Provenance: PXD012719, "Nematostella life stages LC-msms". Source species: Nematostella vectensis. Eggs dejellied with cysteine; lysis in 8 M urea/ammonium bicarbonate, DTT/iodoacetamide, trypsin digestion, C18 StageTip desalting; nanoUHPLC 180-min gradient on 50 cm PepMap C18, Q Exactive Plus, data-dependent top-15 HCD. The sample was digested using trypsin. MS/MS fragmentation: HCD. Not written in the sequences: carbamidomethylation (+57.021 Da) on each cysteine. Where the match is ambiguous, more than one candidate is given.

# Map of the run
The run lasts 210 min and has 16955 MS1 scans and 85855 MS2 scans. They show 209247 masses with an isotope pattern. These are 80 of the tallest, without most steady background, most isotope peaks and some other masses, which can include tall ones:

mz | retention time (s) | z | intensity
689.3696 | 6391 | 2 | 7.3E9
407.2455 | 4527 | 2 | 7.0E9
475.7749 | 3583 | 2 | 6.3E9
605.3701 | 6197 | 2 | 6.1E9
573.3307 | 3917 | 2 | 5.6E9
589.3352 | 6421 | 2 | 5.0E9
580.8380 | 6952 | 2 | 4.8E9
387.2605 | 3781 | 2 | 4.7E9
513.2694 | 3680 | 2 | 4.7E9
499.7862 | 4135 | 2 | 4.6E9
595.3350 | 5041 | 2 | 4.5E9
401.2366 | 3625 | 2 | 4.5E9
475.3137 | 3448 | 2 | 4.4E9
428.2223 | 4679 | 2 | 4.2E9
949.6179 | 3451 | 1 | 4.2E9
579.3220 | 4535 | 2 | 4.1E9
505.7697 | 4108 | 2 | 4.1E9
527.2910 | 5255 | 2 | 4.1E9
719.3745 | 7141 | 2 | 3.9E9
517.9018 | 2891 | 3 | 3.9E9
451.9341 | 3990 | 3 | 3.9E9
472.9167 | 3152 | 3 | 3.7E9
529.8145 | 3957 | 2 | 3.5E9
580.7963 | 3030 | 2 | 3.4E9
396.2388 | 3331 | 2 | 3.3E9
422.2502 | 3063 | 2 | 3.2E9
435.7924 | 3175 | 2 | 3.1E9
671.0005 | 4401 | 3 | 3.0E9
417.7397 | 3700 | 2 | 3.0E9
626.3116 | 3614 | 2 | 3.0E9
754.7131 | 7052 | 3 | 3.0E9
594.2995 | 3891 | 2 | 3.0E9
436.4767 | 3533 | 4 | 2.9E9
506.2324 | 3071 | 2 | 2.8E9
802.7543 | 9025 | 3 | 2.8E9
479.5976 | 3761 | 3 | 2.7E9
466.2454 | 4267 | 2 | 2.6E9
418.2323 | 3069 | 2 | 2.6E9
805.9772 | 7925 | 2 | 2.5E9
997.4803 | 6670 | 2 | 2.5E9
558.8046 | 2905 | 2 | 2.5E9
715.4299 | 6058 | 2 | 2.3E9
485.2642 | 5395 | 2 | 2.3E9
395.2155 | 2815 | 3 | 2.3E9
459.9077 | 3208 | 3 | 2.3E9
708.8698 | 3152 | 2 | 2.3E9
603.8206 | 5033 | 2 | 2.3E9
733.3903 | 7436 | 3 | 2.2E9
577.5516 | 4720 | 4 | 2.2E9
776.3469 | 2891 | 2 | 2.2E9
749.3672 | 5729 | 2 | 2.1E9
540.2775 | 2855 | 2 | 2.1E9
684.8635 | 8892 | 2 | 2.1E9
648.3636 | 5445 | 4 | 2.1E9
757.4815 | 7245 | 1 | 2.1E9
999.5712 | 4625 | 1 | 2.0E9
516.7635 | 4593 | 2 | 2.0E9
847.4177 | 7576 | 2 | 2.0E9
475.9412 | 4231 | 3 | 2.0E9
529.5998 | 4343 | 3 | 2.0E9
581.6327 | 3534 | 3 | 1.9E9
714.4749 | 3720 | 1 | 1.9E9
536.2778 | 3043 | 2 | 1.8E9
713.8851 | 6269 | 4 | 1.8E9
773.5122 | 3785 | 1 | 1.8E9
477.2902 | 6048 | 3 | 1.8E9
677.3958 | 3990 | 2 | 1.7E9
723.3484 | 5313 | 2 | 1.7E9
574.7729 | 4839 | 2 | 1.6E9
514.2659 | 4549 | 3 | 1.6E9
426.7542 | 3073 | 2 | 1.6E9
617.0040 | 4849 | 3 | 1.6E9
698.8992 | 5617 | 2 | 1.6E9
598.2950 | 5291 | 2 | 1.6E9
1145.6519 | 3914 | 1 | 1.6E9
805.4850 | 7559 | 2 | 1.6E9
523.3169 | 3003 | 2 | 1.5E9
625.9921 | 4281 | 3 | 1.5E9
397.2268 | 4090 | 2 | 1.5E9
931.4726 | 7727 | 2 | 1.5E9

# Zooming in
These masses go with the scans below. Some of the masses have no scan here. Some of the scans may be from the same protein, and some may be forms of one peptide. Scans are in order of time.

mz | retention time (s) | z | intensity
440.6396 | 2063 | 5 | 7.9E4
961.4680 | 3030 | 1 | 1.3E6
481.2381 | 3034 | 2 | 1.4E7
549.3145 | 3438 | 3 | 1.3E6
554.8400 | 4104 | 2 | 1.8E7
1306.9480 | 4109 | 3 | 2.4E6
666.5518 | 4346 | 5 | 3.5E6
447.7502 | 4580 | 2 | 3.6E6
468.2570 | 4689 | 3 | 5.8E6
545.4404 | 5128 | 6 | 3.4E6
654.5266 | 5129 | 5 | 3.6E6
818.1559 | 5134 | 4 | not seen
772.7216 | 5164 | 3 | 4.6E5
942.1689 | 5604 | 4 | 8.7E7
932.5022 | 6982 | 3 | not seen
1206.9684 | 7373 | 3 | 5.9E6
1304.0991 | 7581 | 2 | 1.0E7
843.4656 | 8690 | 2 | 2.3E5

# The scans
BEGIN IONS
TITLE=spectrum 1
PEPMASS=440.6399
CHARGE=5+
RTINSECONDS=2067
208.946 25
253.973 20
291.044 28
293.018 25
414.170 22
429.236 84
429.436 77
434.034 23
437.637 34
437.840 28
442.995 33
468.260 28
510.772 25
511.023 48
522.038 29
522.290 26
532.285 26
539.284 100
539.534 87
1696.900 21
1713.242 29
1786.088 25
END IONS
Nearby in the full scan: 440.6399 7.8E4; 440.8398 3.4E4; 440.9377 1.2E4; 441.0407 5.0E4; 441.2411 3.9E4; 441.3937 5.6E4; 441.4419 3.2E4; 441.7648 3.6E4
Best match: unknown

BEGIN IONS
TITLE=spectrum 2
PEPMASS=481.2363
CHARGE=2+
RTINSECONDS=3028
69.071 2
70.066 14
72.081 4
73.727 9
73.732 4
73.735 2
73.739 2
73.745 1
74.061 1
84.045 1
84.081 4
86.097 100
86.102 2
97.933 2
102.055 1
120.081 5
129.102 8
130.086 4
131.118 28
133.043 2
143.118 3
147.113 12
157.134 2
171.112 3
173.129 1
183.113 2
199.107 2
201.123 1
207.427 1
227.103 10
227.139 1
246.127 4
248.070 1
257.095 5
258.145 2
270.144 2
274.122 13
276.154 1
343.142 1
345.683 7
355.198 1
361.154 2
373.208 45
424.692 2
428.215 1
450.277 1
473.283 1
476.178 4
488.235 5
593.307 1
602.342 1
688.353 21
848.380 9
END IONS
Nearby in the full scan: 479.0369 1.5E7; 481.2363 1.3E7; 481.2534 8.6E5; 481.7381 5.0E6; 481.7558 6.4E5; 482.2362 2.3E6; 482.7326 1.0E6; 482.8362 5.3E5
Best match: ICSIDPEK (0.99)
Protein: UspA domain-containing protein (NEMVEDRAFT_v1g244537, A7SDN9)
Explained peaks: 70.07: Imm-P, 84.05: Imm-E-H2O, 84.08: Imm-K-NH3, 86.10: Imm-L/I, 102.06: Imm-E, 129.10: y1-H2O, 130.09: y1-NH3, 133.04: Imm-C(cam), 147.11: y1, 173.13: int SI-CO, 183.11: int SI-H2O, 199.11: int PE-CO, 201.12: int SI, 227.10: int PE, 246.13: a2, 248.07: int CS, 258.15: y2-H2O, 274.12: b2, 276.15: y2, 343.14: b3-H2O, 355.20: y3-H2O, 361.15: b3, 373.21: y3, 424.69: y7++, 476.18: int CSID, 488.24: y4, 688.35: y6, 848.38: y7

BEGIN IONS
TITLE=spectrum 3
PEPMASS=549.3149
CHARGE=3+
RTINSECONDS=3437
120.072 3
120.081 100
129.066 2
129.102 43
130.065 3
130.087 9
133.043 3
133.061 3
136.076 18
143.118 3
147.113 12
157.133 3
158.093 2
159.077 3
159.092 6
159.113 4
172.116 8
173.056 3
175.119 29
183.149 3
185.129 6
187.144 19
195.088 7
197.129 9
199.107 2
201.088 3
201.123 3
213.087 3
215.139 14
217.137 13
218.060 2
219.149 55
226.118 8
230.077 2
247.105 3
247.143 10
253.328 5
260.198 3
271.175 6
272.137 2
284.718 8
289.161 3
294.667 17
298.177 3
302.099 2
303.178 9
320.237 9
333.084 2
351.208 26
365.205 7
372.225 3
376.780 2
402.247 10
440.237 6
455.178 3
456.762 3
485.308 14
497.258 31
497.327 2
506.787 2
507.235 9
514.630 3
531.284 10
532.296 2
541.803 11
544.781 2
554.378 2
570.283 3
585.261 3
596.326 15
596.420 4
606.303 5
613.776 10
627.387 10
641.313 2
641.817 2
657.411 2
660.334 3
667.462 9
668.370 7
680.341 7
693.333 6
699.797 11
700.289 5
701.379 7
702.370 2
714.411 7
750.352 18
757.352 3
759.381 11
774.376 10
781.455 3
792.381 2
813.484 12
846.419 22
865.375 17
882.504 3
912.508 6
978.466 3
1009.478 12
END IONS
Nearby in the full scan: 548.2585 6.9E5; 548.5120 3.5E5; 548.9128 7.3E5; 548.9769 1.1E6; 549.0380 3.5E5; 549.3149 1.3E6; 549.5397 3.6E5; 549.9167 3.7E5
Best match: RKVVLALDGSVNSMR selected as M+1 (0.90)
Protein: UspA domain-containing protein (NEMVEDRAFT_v1g244537, A7SDN9)
Explained peaks: 158.09: y1-NH3, 175.12: y1, 507.24: y4, 596.42: b5, 606.30: y5, 667.46: b6, 693.33: y6, 750.35: y7, 865.38: y8, 978.47: y9

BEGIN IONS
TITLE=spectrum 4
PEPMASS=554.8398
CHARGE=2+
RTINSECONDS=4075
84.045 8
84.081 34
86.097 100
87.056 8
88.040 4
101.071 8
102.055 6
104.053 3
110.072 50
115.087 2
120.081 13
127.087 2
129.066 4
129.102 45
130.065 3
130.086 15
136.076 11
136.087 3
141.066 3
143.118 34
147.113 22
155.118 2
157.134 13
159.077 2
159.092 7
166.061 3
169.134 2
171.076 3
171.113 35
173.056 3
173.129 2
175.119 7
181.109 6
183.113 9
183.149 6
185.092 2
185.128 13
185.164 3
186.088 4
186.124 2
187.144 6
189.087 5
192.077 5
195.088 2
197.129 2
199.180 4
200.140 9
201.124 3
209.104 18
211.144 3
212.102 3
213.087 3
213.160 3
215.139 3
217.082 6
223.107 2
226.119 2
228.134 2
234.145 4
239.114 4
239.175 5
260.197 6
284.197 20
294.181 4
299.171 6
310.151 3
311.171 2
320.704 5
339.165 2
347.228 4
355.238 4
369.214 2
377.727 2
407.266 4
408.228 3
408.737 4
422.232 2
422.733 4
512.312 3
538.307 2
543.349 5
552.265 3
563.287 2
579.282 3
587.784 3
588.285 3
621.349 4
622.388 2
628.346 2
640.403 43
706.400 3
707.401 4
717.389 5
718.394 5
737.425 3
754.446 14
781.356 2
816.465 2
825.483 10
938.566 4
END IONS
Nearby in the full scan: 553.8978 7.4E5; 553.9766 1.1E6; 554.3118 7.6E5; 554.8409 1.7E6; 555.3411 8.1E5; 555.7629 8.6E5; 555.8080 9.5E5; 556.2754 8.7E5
Best match: AVLANPPVLSK (0.99)
Protein: Actin-related protein 2/3 complex subunit 5 (NEMVEDRAFT_v1g182709, A7RWB9)
Explained peaks: 84.08: Imm-K-NH3, 86.10: Imm-L/I, 87.06: Imm-N, 129.10: y1-H2O, 130.09: y1-NH3, 143.12: a2, 147.11: y1, 157.13: int LA-CO, 169.13: int PV-CO, 171.11: b2, 173.13: int LS-CO, 183.11: int LS-H2O, 185.13: int LA, 185.16: int VL-CO, 186.09: int AN, 197.13: int PV, 201.12: int LS, 212.10: int NP, 213.16: int VL, 234.15: y2, 284.20: b3, 294.18: int PPV, 299.17: int LAN, 320.70: y6++, 347.23: y3, 355.24: b4, 369.21: y7-NH3++, 377.73: y7++, 407.27: int PPVL, 543.35: y5, 622.39: y6-H2O, 640.40: y6, 737.43: y7-NH3, 754.45: y7, 825.48: y8, 938.57: y9

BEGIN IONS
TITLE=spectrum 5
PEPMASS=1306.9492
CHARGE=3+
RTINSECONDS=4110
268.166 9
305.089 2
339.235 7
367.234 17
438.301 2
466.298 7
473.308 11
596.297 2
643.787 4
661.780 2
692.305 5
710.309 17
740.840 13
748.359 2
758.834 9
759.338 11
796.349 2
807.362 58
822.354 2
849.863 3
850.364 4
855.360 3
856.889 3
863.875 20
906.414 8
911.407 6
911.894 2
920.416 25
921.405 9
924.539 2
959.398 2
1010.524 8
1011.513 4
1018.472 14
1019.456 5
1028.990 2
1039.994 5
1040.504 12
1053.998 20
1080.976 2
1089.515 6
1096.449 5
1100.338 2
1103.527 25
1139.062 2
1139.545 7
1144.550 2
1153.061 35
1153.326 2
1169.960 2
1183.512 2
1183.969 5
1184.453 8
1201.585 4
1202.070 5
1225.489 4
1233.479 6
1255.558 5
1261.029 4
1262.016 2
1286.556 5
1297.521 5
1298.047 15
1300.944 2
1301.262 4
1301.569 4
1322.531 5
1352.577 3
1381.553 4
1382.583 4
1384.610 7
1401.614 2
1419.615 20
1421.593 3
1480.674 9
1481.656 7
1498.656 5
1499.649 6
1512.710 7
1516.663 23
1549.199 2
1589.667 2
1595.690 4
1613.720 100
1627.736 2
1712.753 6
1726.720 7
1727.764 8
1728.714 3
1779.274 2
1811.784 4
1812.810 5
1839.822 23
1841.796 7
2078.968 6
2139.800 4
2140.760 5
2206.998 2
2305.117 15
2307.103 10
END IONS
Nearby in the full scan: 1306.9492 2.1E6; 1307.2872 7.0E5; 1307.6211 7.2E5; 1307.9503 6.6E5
Best match: TFLGSNSDYCVHHAHIPVAVVPPPPEHEESQSHKD selected as M+1 (0.90)
Protein: UspA domain-containing protein (NEMVEDRAFT_v1g244537, A7SDN9)
Explained peaks: 268.17: int PVA, 367.23: int PVAV, 466.30: int PVAVV, 661.78: y11++, 710.31: y12++, 758.83: y13++, 759.34: y13++ isotope, 807.36: y14++, 822.35: b8, 855.36: b15-NH3++, 856.89: y15++, 863.88: b15++, 906.41: y16++, 911.41: b16-H2O++, 911.89: b16-NH3++, 920.42: b16++, 959.40: y8, 1018.47: b18++, 1039.99: y19++, 1040.50: y19++ isotope, 1054.00: b19++, 1096.45: y9, 1103.53: b20++, 1144.55: b21-NH3++, 1153.06: b21++, 1201.59: b22++, 1225.49: y10, 1300.94: p-NH3+++, 1401.61: y12-H2O, 1419.62: y12, 1498.66: y13-H2O, 1499.65: y13-NH3, 1516.66: y13, 1589.67: b14, 1595.69: y14-H2O, 1613.72: y14, 1726.72: b15, 1839.82: b16, 2305.12: b21

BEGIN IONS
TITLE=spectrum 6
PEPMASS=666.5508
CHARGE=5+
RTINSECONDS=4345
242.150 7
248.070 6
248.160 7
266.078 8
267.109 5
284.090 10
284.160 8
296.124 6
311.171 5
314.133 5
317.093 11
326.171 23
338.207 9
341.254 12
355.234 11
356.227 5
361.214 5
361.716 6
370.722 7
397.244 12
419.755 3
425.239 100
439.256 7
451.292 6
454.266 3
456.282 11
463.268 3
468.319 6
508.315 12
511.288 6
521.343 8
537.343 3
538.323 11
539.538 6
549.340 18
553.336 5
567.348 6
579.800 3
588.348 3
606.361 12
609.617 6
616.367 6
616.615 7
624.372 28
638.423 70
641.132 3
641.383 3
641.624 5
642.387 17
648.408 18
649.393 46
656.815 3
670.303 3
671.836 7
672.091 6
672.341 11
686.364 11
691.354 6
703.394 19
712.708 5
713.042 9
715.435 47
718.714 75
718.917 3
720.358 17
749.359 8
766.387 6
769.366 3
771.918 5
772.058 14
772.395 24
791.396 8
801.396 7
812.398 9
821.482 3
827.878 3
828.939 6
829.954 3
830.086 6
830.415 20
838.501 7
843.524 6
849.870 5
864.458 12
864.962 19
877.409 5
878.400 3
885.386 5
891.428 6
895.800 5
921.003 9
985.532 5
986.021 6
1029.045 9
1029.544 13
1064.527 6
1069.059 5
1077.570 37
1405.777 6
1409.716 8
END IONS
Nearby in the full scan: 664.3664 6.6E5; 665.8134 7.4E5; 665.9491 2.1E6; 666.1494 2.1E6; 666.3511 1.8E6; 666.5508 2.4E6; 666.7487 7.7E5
Best match: QLLLSSPVSSCPSELANHPEAQHKPGTVLTK selected as M+3 (0.99)
Protein: Probable ATP-dependent RNA helicase DDX23 (NEMVEDRAFT_v1g228991, A7RYA5)
Explained peaks: 242.15: b2, 248.16: y2, 284.16: int SPV, 296.12: int PSE-H2O, 314.13: int PSE, 338.21: b3-NH3, 355.23: b3, 451.29: b4-NH3, 468.32: b4, 537.34: b5-H2O, 538.32: b5-NH3, 624.37: b6-H2O, 642.39: b6, 686.36: y19+++, 691.35: int PEAQHK, 703.39: y13++, 715.44: y7, 718.71: y20+++, 771.92: y14++, 772.06: y21+++, 772.40: y21+++ isotope, 821.48: b8-NH3, 828.94: y15++, 830.09: y23+++, 830.42: y23+++ isotope, 838.50: b8, 843.52: y8, 864.46: y16++, 864.96: y16++ isotope, 921.00: y17++, 985.53: y18++, 1029.05: y19++, 1029.54: y19++ isotope, 1069.06: y20-NH3++, 1077.57: y20++, 1405.78: y13

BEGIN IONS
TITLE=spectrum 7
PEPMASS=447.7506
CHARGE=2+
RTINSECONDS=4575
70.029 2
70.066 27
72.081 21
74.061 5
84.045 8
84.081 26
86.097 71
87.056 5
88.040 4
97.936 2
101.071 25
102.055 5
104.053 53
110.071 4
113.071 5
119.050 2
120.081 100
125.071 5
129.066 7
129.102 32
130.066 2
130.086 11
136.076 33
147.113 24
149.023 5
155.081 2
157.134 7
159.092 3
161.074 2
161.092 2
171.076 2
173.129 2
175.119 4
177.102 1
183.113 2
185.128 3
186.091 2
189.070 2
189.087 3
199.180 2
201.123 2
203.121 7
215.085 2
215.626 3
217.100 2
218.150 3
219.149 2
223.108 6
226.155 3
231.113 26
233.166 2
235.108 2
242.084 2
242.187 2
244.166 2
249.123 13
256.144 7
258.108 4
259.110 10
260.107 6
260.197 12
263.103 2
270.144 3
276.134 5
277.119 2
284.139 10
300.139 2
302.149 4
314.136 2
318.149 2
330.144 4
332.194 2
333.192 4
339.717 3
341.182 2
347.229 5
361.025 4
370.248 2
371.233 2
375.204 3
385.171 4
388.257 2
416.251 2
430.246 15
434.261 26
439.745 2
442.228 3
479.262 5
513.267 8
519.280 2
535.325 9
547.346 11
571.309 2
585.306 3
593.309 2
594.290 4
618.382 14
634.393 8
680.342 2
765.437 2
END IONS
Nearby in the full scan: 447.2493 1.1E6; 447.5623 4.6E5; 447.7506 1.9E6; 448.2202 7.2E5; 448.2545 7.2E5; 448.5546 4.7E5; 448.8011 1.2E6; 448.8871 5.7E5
Best match: EFALSSLK (0.99)
Protein: Probable ATP-dependent RNA helicase DDX23 (NEMVEDRAFT_v1g228991, A7RYA5)
Explained peaks: 84.05: Imm-E-H2O, 84.08: Imm-K-NH3, 86.10: Imm-L/I, 102.06: a1, 120.08: Imm-F, 129.10: y1-H2O, 130.09: y1-NH3, 147.11: y1, 242.19: y2-H2O, 249.12: a2, 259.11: b2-H2O, 260.20: y2, 277.12: b2, 330.14: b3-H2O, 332.19: int FAL, 347.23: y3, 416.25: y4-H2O, 434.26: y4, 547.35: y5, 618.38: y6

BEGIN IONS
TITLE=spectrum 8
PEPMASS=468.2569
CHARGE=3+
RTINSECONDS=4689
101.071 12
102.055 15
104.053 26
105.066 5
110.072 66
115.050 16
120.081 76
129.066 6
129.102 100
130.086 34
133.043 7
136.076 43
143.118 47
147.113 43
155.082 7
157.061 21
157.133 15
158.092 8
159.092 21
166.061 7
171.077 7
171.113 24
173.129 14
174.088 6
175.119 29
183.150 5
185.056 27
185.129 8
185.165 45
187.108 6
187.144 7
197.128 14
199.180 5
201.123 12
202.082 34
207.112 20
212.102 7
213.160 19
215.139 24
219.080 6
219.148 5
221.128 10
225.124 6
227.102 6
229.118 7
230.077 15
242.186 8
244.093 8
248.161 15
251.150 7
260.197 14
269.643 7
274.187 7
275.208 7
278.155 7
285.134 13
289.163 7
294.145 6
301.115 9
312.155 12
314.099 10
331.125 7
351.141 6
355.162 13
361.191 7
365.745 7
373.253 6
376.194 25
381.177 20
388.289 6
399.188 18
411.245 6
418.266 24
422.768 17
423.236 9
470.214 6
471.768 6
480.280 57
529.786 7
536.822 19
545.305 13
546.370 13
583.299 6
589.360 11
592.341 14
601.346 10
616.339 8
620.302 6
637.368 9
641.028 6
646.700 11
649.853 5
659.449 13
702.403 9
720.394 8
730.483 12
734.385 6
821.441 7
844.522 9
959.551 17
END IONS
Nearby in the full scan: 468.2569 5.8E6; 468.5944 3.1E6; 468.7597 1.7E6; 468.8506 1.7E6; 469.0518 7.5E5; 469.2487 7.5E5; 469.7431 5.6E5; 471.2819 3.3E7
Best match: SNEIDNALKGLTK (0.99)
Protein: Actin-related protein 2/3 complex subunit 5 (NEMVEDRAFT_v1g182709, A7RWB9)
Explained peaks: 102.06: Imm-E, 129.10: y1-H2O, 130.09: y1-NH3, 147.11: y1, 174.09: a2, 185.06: b2-NH3, 201.12: y4-NH3++, 202.08: b2, 248.16: y2, 301.12: int DNA, 314.10: b3-NH3, 331.13: b3, 365.75: y7++, 418.27: y4, 422.77: y8++, 471.77: y9-NH3++, 480.28: y9++, 536.82: y10++, 592.34: y11-H2O++, 601.35: y11++, 649.85: y12-NH3++, 659.45: y6, 730.48: y7, 844.52: y8, 959.55: y9

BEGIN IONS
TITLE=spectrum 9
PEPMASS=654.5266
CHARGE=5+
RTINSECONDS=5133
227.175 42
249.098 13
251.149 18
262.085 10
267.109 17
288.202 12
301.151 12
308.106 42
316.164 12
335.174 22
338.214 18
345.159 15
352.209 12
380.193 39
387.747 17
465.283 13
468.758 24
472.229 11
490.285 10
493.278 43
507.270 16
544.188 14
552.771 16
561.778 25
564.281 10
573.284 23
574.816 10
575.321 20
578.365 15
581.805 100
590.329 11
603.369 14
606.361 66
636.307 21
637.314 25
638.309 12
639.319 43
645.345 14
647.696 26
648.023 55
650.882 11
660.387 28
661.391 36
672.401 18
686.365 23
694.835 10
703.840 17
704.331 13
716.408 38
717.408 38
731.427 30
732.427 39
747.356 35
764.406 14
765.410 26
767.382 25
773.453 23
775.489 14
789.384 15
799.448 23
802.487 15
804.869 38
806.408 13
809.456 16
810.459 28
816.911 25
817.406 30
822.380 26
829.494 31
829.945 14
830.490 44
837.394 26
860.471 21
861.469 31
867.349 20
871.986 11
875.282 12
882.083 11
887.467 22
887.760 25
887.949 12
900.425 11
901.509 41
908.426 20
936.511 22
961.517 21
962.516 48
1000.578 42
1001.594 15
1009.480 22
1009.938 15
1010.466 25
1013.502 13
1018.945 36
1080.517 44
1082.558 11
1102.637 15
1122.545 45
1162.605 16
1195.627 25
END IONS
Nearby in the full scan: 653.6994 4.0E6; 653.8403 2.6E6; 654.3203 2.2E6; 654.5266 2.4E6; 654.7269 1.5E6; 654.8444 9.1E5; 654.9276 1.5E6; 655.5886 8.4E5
Best match: ILEHLPVSNVKPDSEDSEDPEHLLTHMGK selected as M+2 (0.99)
Protein: Probable ATP-dependent RNA helicase DDX23 (NEMVEDRAFT_v1g228991, A7RYA5)
Explained peaks: 227.18: b2, 301.15: int VSN, 335.17: y3, 352.21: b6++, 380.19: int LEH, 465.28: a4, 468.76: y8++, 472.23: y4, 493.28: b4, 544.19: int PDSED, 573.28: y5, 578.37: a5, 581.81: y10++, 590.33: int PEHLL, 606.36: b5, 639.32: y11++, 686.37: y6, 694.84: y12-H2O++, 703.84: y12++, 747.36: y13++, 799.45: y7, 802.49: b7, 804.87: y14++, 817.41: p++++, 822.38: y22+++, 829.95: b15++, 887.76: y24+++, 936.51: y8, 1009.94: y18-H2O++, 1018.95: y18++, 1102.64: b10, 1162.61: y10

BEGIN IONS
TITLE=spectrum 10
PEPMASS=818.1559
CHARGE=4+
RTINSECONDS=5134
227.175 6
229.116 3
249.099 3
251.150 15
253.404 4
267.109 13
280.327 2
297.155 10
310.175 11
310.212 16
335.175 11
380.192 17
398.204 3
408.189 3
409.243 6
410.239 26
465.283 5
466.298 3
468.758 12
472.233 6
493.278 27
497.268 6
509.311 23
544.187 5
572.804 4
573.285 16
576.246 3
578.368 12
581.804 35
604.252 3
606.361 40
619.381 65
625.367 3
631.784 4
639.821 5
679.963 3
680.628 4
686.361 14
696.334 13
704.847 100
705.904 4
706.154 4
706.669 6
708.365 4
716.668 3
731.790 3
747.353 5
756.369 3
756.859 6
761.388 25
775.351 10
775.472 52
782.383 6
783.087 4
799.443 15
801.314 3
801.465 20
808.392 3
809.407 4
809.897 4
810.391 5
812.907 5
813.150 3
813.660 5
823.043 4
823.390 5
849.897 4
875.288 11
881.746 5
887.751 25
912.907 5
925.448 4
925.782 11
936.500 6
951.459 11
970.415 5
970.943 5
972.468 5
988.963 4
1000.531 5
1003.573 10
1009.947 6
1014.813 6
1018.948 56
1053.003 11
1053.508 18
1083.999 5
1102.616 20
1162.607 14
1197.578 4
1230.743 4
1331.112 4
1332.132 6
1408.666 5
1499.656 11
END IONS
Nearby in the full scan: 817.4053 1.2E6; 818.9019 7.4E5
Best match: ILEHLPVSNVKPDSEDSEDPEHLLTHMGK selected as M+3 (0.99)
Protein: Probable ATP-dependent RNA helicase DDX23 (NEMVEDRAFT_v1g228991, A7RYA5)
Explained peaks: 227.18: b2, 310.21: int LPV, 335.18: y3, 380.19: int LEH, 398.20: int PVSN, 465.28: a4, 468.76: y8++, 472.23: y4, 493.28: b4, 497.27: int PVSNV, 544.19: int PDSED, 572.80: y10-H2O++, 573.29: y5, 578.37: a5, 581.80: y10++, 606.36: b5, 625.37: int PVSNVK, 686.36: y6, 747.35: y13++, 799.44: y7, 812.91: p-H2O++++, 813.15: p-NH3++++, 823.39: b22+++, 887.75: y24+++, 912.91: y16++, 925.45: y25+++, 925.78: y25+++ isotope, 936.50: y8, 970.42: y17++, 1009.95: y18-H2O++, 1018.95: y18++, 1053.00: b19++, 1053.51: b19++ isotope, 1102.62: b10, 1162.61: y10, 1331.11: y24++

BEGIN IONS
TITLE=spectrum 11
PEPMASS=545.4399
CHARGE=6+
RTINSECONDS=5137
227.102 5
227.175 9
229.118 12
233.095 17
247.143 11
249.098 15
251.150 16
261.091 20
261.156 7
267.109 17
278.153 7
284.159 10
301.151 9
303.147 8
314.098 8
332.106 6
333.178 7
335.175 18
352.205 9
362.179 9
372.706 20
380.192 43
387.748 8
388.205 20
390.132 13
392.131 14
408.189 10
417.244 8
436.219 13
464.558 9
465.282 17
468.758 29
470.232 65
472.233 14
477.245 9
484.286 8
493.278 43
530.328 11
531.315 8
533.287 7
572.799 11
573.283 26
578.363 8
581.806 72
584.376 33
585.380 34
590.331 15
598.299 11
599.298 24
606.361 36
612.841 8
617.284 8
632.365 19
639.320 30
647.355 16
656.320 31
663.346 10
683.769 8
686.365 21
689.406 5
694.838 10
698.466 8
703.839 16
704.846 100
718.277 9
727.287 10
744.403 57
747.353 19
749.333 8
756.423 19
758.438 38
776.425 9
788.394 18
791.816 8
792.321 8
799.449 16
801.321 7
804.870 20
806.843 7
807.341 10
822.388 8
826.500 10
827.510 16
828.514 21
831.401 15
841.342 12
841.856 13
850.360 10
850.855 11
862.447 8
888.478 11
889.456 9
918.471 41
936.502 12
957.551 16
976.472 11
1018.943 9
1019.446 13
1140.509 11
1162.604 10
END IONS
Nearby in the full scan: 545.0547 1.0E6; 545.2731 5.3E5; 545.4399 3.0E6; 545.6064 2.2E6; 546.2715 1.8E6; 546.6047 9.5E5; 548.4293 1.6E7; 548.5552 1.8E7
Best match: ILEHLPVSNVKPDSEDSEDPEHLLTHMGK selected as M+1 (0.95)
Protein: Probable ATP-dependent RNA helicase DDX23 (NEMVEDRAFT_v1g228991, A7RYA5)
Explained peaks: 227.18: b2, 247.14: b4++, 284.16: int PVS, 301.15: int VSN, 314.10: int DSE-H2O, 332.11: int DSE, 335.18: y3, 380.19: int LEH, 388.21: y10+++, 465.28: a4, 468.76: y8++, 472.23: y4, 477.25: int EHLP, 493.28: b4, 572.80: y10-H2O++, 573.28: y5, 578.36: a5, 581.81: y10++, 590.33: int PEHLL, 606.36: b5, 639.32: y11++, 686.37: y6, 694.84: y12-H2O++, 703.84: y12++, 747.35: y13++, 799.45: y7, 804.87: y14++, 936.50: y8, 1018.94: y18++, 1019.45: y18++ isotope, 1162.60: y10

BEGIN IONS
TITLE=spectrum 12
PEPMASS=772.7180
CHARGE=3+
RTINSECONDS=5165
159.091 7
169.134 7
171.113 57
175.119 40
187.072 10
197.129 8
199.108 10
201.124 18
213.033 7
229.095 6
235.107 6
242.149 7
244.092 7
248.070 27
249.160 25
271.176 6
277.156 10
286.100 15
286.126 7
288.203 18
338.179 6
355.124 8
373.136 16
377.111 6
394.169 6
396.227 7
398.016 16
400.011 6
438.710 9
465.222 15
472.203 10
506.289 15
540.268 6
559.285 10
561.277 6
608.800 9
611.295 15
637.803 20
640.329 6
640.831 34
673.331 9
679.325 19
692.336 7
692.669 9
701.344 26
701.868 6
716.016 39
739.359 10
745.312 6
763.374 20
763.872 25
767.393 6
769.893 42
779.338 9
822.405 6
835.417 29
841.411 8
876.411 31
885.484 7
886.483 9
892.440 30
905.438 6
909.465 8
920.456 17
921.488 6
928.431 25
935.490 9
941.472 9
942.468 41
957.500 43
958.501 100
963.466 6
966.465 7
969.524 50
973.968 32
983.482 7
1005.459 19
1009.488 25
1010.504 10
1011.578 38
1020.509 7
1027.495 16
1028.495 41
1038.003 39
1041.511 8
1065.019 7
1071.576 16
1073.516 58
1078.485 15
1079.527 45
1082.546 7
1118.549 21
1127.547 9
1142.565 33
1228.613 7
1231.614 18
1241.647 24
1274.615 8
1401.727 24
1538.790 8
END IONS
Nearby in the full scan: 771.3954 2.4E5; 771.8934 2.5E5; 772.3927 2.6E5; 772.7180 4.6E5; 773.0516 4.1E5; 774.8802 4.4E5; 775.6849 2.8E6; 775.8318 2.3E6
Best match: GIAGAYNMHGLLLEHQCLYR (0.99)
Protein: Tetratricopeptide repeat protein 37 (NEMVEDRAFT_v1g116212, A7SF84)
Explained peaks: 171.11: b2, 175.12: y1, 242.15: b3, 338.18: y2, 438.71: y6++, 611.30: y4, 692.34: y17+++, 692.67: y17+++ isotope, 716.02: y18+++, 739.36: y5, 769.89: y12++, 835.42: y13++, 876.41: y6, 892.44: y14++, 973.97: y15++, 1005.46: y7, 1009.49: y16++, 1038.00: y17++, 1073.52: y18++, 1118.55: y8, 1231.61: y9, 1401.73: y11, 1538.79: y12

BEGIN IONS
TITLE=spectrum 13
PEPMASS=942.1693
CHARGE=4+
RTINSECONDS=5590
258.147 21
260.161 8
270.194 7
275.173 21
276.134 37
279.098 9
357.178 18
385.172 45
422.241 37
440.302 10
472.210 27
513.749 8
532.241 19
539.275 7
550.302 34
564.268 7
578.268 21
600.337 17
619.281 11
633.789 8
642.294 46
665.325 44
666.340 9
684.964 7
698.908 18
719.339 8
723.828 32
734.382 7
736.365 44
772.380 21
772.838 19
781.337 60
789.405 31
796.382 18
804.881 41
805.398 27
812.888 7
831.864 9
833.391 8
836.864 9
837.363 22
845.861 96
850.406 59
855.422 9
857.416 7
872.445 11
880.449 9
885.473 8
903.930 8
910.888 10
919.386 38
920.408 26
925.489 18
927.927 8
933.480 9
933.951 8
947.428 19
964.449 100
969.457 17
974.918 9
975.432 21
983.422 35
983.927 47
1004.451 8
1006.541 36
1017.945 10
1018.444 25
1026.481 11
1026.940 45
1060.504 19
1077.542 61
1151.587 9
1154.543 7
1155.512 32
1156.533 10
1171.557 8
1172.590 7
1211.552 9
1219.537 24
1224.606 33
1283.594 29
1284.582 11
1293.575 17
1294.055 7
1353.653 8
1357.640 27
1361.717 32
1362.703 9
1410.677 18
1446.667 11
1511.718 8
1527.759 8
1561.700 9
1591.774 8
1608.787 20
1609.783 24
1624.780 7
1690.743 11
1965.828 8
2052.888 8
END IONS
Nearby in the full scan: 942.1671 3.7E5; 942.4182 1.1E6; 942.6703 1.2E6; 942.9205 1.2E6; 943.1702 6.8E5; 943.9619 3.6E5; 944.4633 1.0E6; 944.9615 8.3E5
Best match: no peptide assigned

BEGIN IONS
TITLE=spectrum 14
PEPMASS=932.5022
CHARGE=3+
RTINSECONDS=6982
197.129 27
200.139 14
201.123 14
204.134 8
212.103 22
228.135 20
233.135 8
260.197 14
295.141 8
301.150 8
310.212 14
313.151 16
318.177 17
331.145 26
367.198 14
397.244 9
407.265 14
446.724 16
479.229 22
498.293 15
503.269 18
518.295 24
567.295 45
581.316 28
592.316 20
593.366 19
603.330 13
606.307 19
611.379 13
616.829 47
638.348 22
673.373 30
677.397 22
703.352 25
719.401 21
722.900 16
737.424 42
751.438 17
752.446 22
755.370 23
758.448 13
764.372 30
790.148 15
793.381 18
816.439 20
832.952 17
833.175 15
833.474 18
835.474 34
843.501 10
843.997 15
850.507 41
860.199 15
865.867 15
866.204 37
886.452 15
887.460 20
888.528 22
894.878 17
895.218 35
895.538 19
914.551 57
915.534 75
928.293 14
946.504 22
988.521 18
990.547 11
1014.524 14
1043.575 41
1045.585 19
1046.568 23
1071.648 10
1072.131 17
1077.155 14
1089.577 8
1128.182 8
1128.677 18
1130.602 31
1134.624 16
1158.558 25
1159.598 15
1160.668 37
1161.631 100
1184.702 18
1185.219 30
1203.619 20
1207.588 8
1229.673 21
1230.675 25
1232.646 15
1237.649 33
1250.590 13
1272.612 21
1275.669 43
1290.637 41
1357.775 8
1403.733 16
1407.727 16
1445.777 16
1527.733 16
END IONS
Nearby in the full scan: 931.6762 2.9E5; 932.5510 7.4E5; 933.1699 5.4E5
Best match: VPPATSAIITNDGIGINPTQSAGNVFLK (0.90)
Protein: Ubiquitin-fold modifier 1 (NEMVEDRAFT_v1g87714, A7RN57)
Explained peaks: 197.13: b2, 204.13: y3++, 228.14: int GIG, 260.20: y2, 295.14: int NPT-H2O, 313.15: int NPT, 367.20: int PPAT, 407.27: y3, 581.32: y11++, 638.35: y12++, 677.40: y6, 719.40: b8-H2O, 737.42: b8, 835.47: y8, 850.51: b9, 946.50: y9-NH3, 1046.57: y10-H2O, 1161.63: y11, 1237.65: b13, 1275.67: y12, 1407.73: b15, 1445.78: y14

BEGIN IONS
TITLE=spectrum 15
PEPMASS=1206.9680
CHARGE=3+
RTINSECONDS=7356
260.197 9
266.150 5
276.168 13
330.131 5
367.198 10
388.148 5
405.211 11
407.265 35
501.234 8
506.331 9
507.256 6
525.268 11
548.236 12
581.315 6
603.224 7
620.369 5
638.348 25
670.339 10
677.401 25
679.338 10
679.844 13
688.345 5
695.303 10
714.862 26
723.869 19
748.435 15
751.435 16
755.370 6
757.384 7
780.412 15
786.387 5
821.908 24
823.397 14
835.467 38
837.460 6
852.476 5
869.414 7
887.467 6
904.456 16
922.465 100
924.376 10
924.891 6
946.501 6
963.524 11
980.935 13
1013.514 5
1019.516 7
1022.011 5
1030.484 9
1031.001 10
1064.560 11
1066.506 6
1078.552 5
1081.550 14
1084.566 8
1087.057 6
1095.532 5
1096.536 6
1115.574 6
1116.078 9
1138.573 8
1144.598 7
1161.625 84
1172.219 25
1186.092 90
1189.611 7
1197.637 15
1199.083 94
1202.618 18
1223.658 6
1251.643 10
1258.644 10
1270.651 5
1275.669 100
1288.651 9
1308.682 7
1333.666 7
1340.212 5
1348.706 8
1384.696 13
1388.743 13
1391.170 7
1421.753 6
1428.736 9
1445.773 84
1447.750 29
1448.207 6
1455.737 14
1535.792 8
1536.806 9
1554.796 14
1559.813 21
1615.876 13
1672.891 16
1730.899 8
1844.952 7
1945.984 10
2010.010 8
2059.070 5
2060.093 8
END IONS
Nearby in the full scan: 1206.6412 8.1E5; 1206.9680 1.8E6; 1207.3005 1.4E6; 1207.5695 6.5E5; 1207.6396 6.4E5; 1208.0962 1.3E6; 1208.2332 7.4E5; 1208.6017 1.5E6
Best match: FAAEEFKVPPATSAIITNDGIGINPTQSAGNVFLK selected as M+1 (0.99)
Protein: Ubiquitin-fold modifier 1 (NEMVEDRAFT_v1g87714, A7RN57)
Explained peaks: 260.20: y2, 266.15: int PPA, 276.17: int FK, 330.13: int AEE, 367.20: int PPAT, 388.15: int TNDG, 405.21: int EFK, 407.27: y3, 506.33: y4, 525.27: int PPATSA, 548.24: b5, 581.32: y11++, 620.37: y5, 638.35: y12++, 677.40: y6, 679.34: b13-H2O++, 679.84: b13-NH3++, 688.35: b13++, 695.30: b6, 714.86: b14-H2O++, 723.87: b14++, 748.44: y7, 780.41: b15++, 823.40: b7, 835.47: y8, 887.47: b17++, 904.46: b8-H2O, 922.47: b8, 946.50: y9-NH3, 963.52: y9, 1019.52: b9, 1022.01: b20-NH3++, 1064.56: y10, 1078.55: b21-NH3++, 1087.06: b21++, 1115.57: b22++, 1116.08: b22++ isotope, 1144.60: y11-NH3, 1161.63: y11, 1251.64: y25++, 1258.64: y12-NH3, 1270.65: b12-H2O, 1275.67: y12, 1288.65: b12, 1340.21: y27-NH3++, 1348.71: y27++, 1388.74: y13, 1428.74: b14-H2O, 1445.77: y14, 1559.81: b15, 1615.88: y16, 1672.89: b16, 1730.90: y17, 1844.95: y18, 1945.98: y19, 2059.07: y20

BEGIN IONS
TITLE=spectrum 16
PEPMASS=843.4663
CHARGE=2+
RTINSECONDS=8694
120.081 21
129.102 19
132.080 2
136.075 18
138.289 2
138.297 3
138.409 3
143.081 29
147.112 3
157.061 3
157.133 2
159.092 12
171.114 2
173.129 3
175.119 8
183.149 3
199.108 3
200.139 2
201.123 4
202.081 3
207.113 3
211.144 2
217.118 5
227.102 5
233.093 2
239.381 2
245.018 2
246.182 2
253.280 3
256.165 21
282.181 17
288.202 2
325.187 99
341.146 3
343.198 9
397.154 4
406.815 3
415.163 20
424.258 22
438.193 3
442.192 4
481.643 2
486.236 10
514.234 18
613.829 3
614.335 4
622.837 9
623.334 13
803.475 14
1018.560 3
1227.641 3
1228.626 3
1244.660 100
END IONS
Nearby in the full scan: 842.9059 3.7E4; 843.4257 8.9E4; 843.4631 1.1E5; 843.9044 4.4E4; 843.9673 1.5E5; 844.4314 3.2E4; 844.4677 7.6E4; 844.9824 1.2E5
Best match: (carb)-VLSVPENTPFTAVLR (0.90)
Protein: Ubiquitin-fold modifier 1 (NEMVEDRAFT_v1g87714, A7RN57)
Explained peaks: 120.08: Imm-F, 143.08: b1, 171.11: int AV, 173.13: int LS-CO, 175.12: y1, 199.11: int TP, 201.12: int LS, 227.10: int PE, 256.17: b2, 288.20: y2, 325.19: b3-H2O, 341.15: int PEN, 343.20: b3, 424.26: b4-H2O, 442.19: int PENT, 613.83: y11-H2O++, 614.34: y11-H2O++ isotope, 622.84: y11++, 623.33: y11++ isotope, 803.48: y7, 1018.56: y9, 1227.64: y11-NH3, 1228.63: b11, 1244.66: y11

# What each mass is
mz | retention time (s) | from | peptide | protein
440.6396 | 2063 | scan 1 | unknown | -
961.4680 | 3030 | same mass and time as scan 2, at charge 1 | ICSIDPEK | UspA domain-containing protein (A7SDN9)
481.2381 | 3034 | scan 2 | ICSIDPEK | UspA domain-containing protein (A7SDN9)
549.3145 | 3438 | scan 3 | RKVVLALDGSVNSMR selected as M+1 | UspA domain-containing protein (A7SDN9)
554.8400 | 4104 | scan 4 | AVLANPPVLSK | Actin-related protein 2/3 complex subunit 5 (A7RWB9)
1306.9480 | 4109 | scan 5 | TFLGSNSDYCVHHAHIPVAVVPPPPEHEESQSHKD selected as M+1 | UspA domain-containing protein (A7SDN9)
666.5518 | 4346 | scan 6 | QLLLSSPVSSCPSELANHPEAQHKPGTVLTK selected as M+3 | Probable ATP-dependent RNA helicase DDX23 (A7RYA5)
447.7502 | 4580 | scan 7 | EFALSSLK | Probable ATP-dependent RNA helicase DDX23 (A7RYA5)
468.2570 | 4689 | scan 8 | SNEIDNALKGLTK | Actin-related protein 2/3 complex subunit 5 (A7RWB9)
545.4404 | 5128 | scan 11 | ILEHLPVSNVKPDSEDSEDPEHLLTHMGK selected as M+1 | Probable ATP-dependent RNA helicase DDX23 (A7RYA5)
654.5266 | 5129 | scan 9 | ILEHLPVSNVKPDSEDSEDPEHLLTHMGK selected as M+2 | Probable ATP-dependent RNA helicase DDX23 (A7RYA5)
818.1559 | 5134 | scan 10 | ILEHLPVSNVKPDSEDSEDPEHLLTHMGK selected as M+3 | Probable ATP-dependent RNA helicase DDX23 (A7RYA5)
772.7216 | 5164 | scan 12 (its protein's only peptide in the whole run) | GIAGAYNMHGLLLEHQCLYR | Tetratricopeptide repeat protein 37 (A7SF84) (rests on one peptide)
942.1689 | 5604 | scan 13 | unknown | -
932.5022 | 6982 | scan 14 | VPPATSAIITNDGIGINPTQSAGNVFLK | Ubiquitin-fold modifier 1 (A7RN57)
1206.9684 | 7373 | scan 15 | FAAEEFKVPPATSAIITNDGIGINPTQSAGNVFLK selected as M+1 | Ubiquitin-fold modifier 1 (A7RN57)
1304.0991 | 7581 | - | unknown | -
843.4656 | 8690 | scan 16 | (carb)-VLSVPENTPFTAVLR | Ubiquitin-fold modifier 1 (A7RN57)

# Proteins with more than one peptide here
- Scans 2, 3 and 5: 3 peptides of UspA domain-containing protein (NEMVEDRAFT_v1g244537, A7SDN9). These scans cover residues 10-24, 92-99 and 143-177 of its 177 residues.
- Scans 4 and 8: 2 peptides of Actin-related protein 2/3 complex subunit 5 (NEMVEDRAFT_v1g182709, A7RWB9). These scans cover residues 56-66 and 87-99 of its 150 residues.
- Scans 6, 7, 9, 10 and 11: 3 peptides of Probable ATP-dependent RNA helicase DDX23 (NEMVEDRAFT_v1g228991, A7RYA5). These scans cover residues 525-553, 661-668 and 738-768 of its 777 residues.
- Scans 14, 15 and 16: 3 peptides of Ubiquitin-fold modifier 1 (NEMVEDRAFT_v1g87714, A7RN57). These scans cover residues 19-68 of its 86 residues.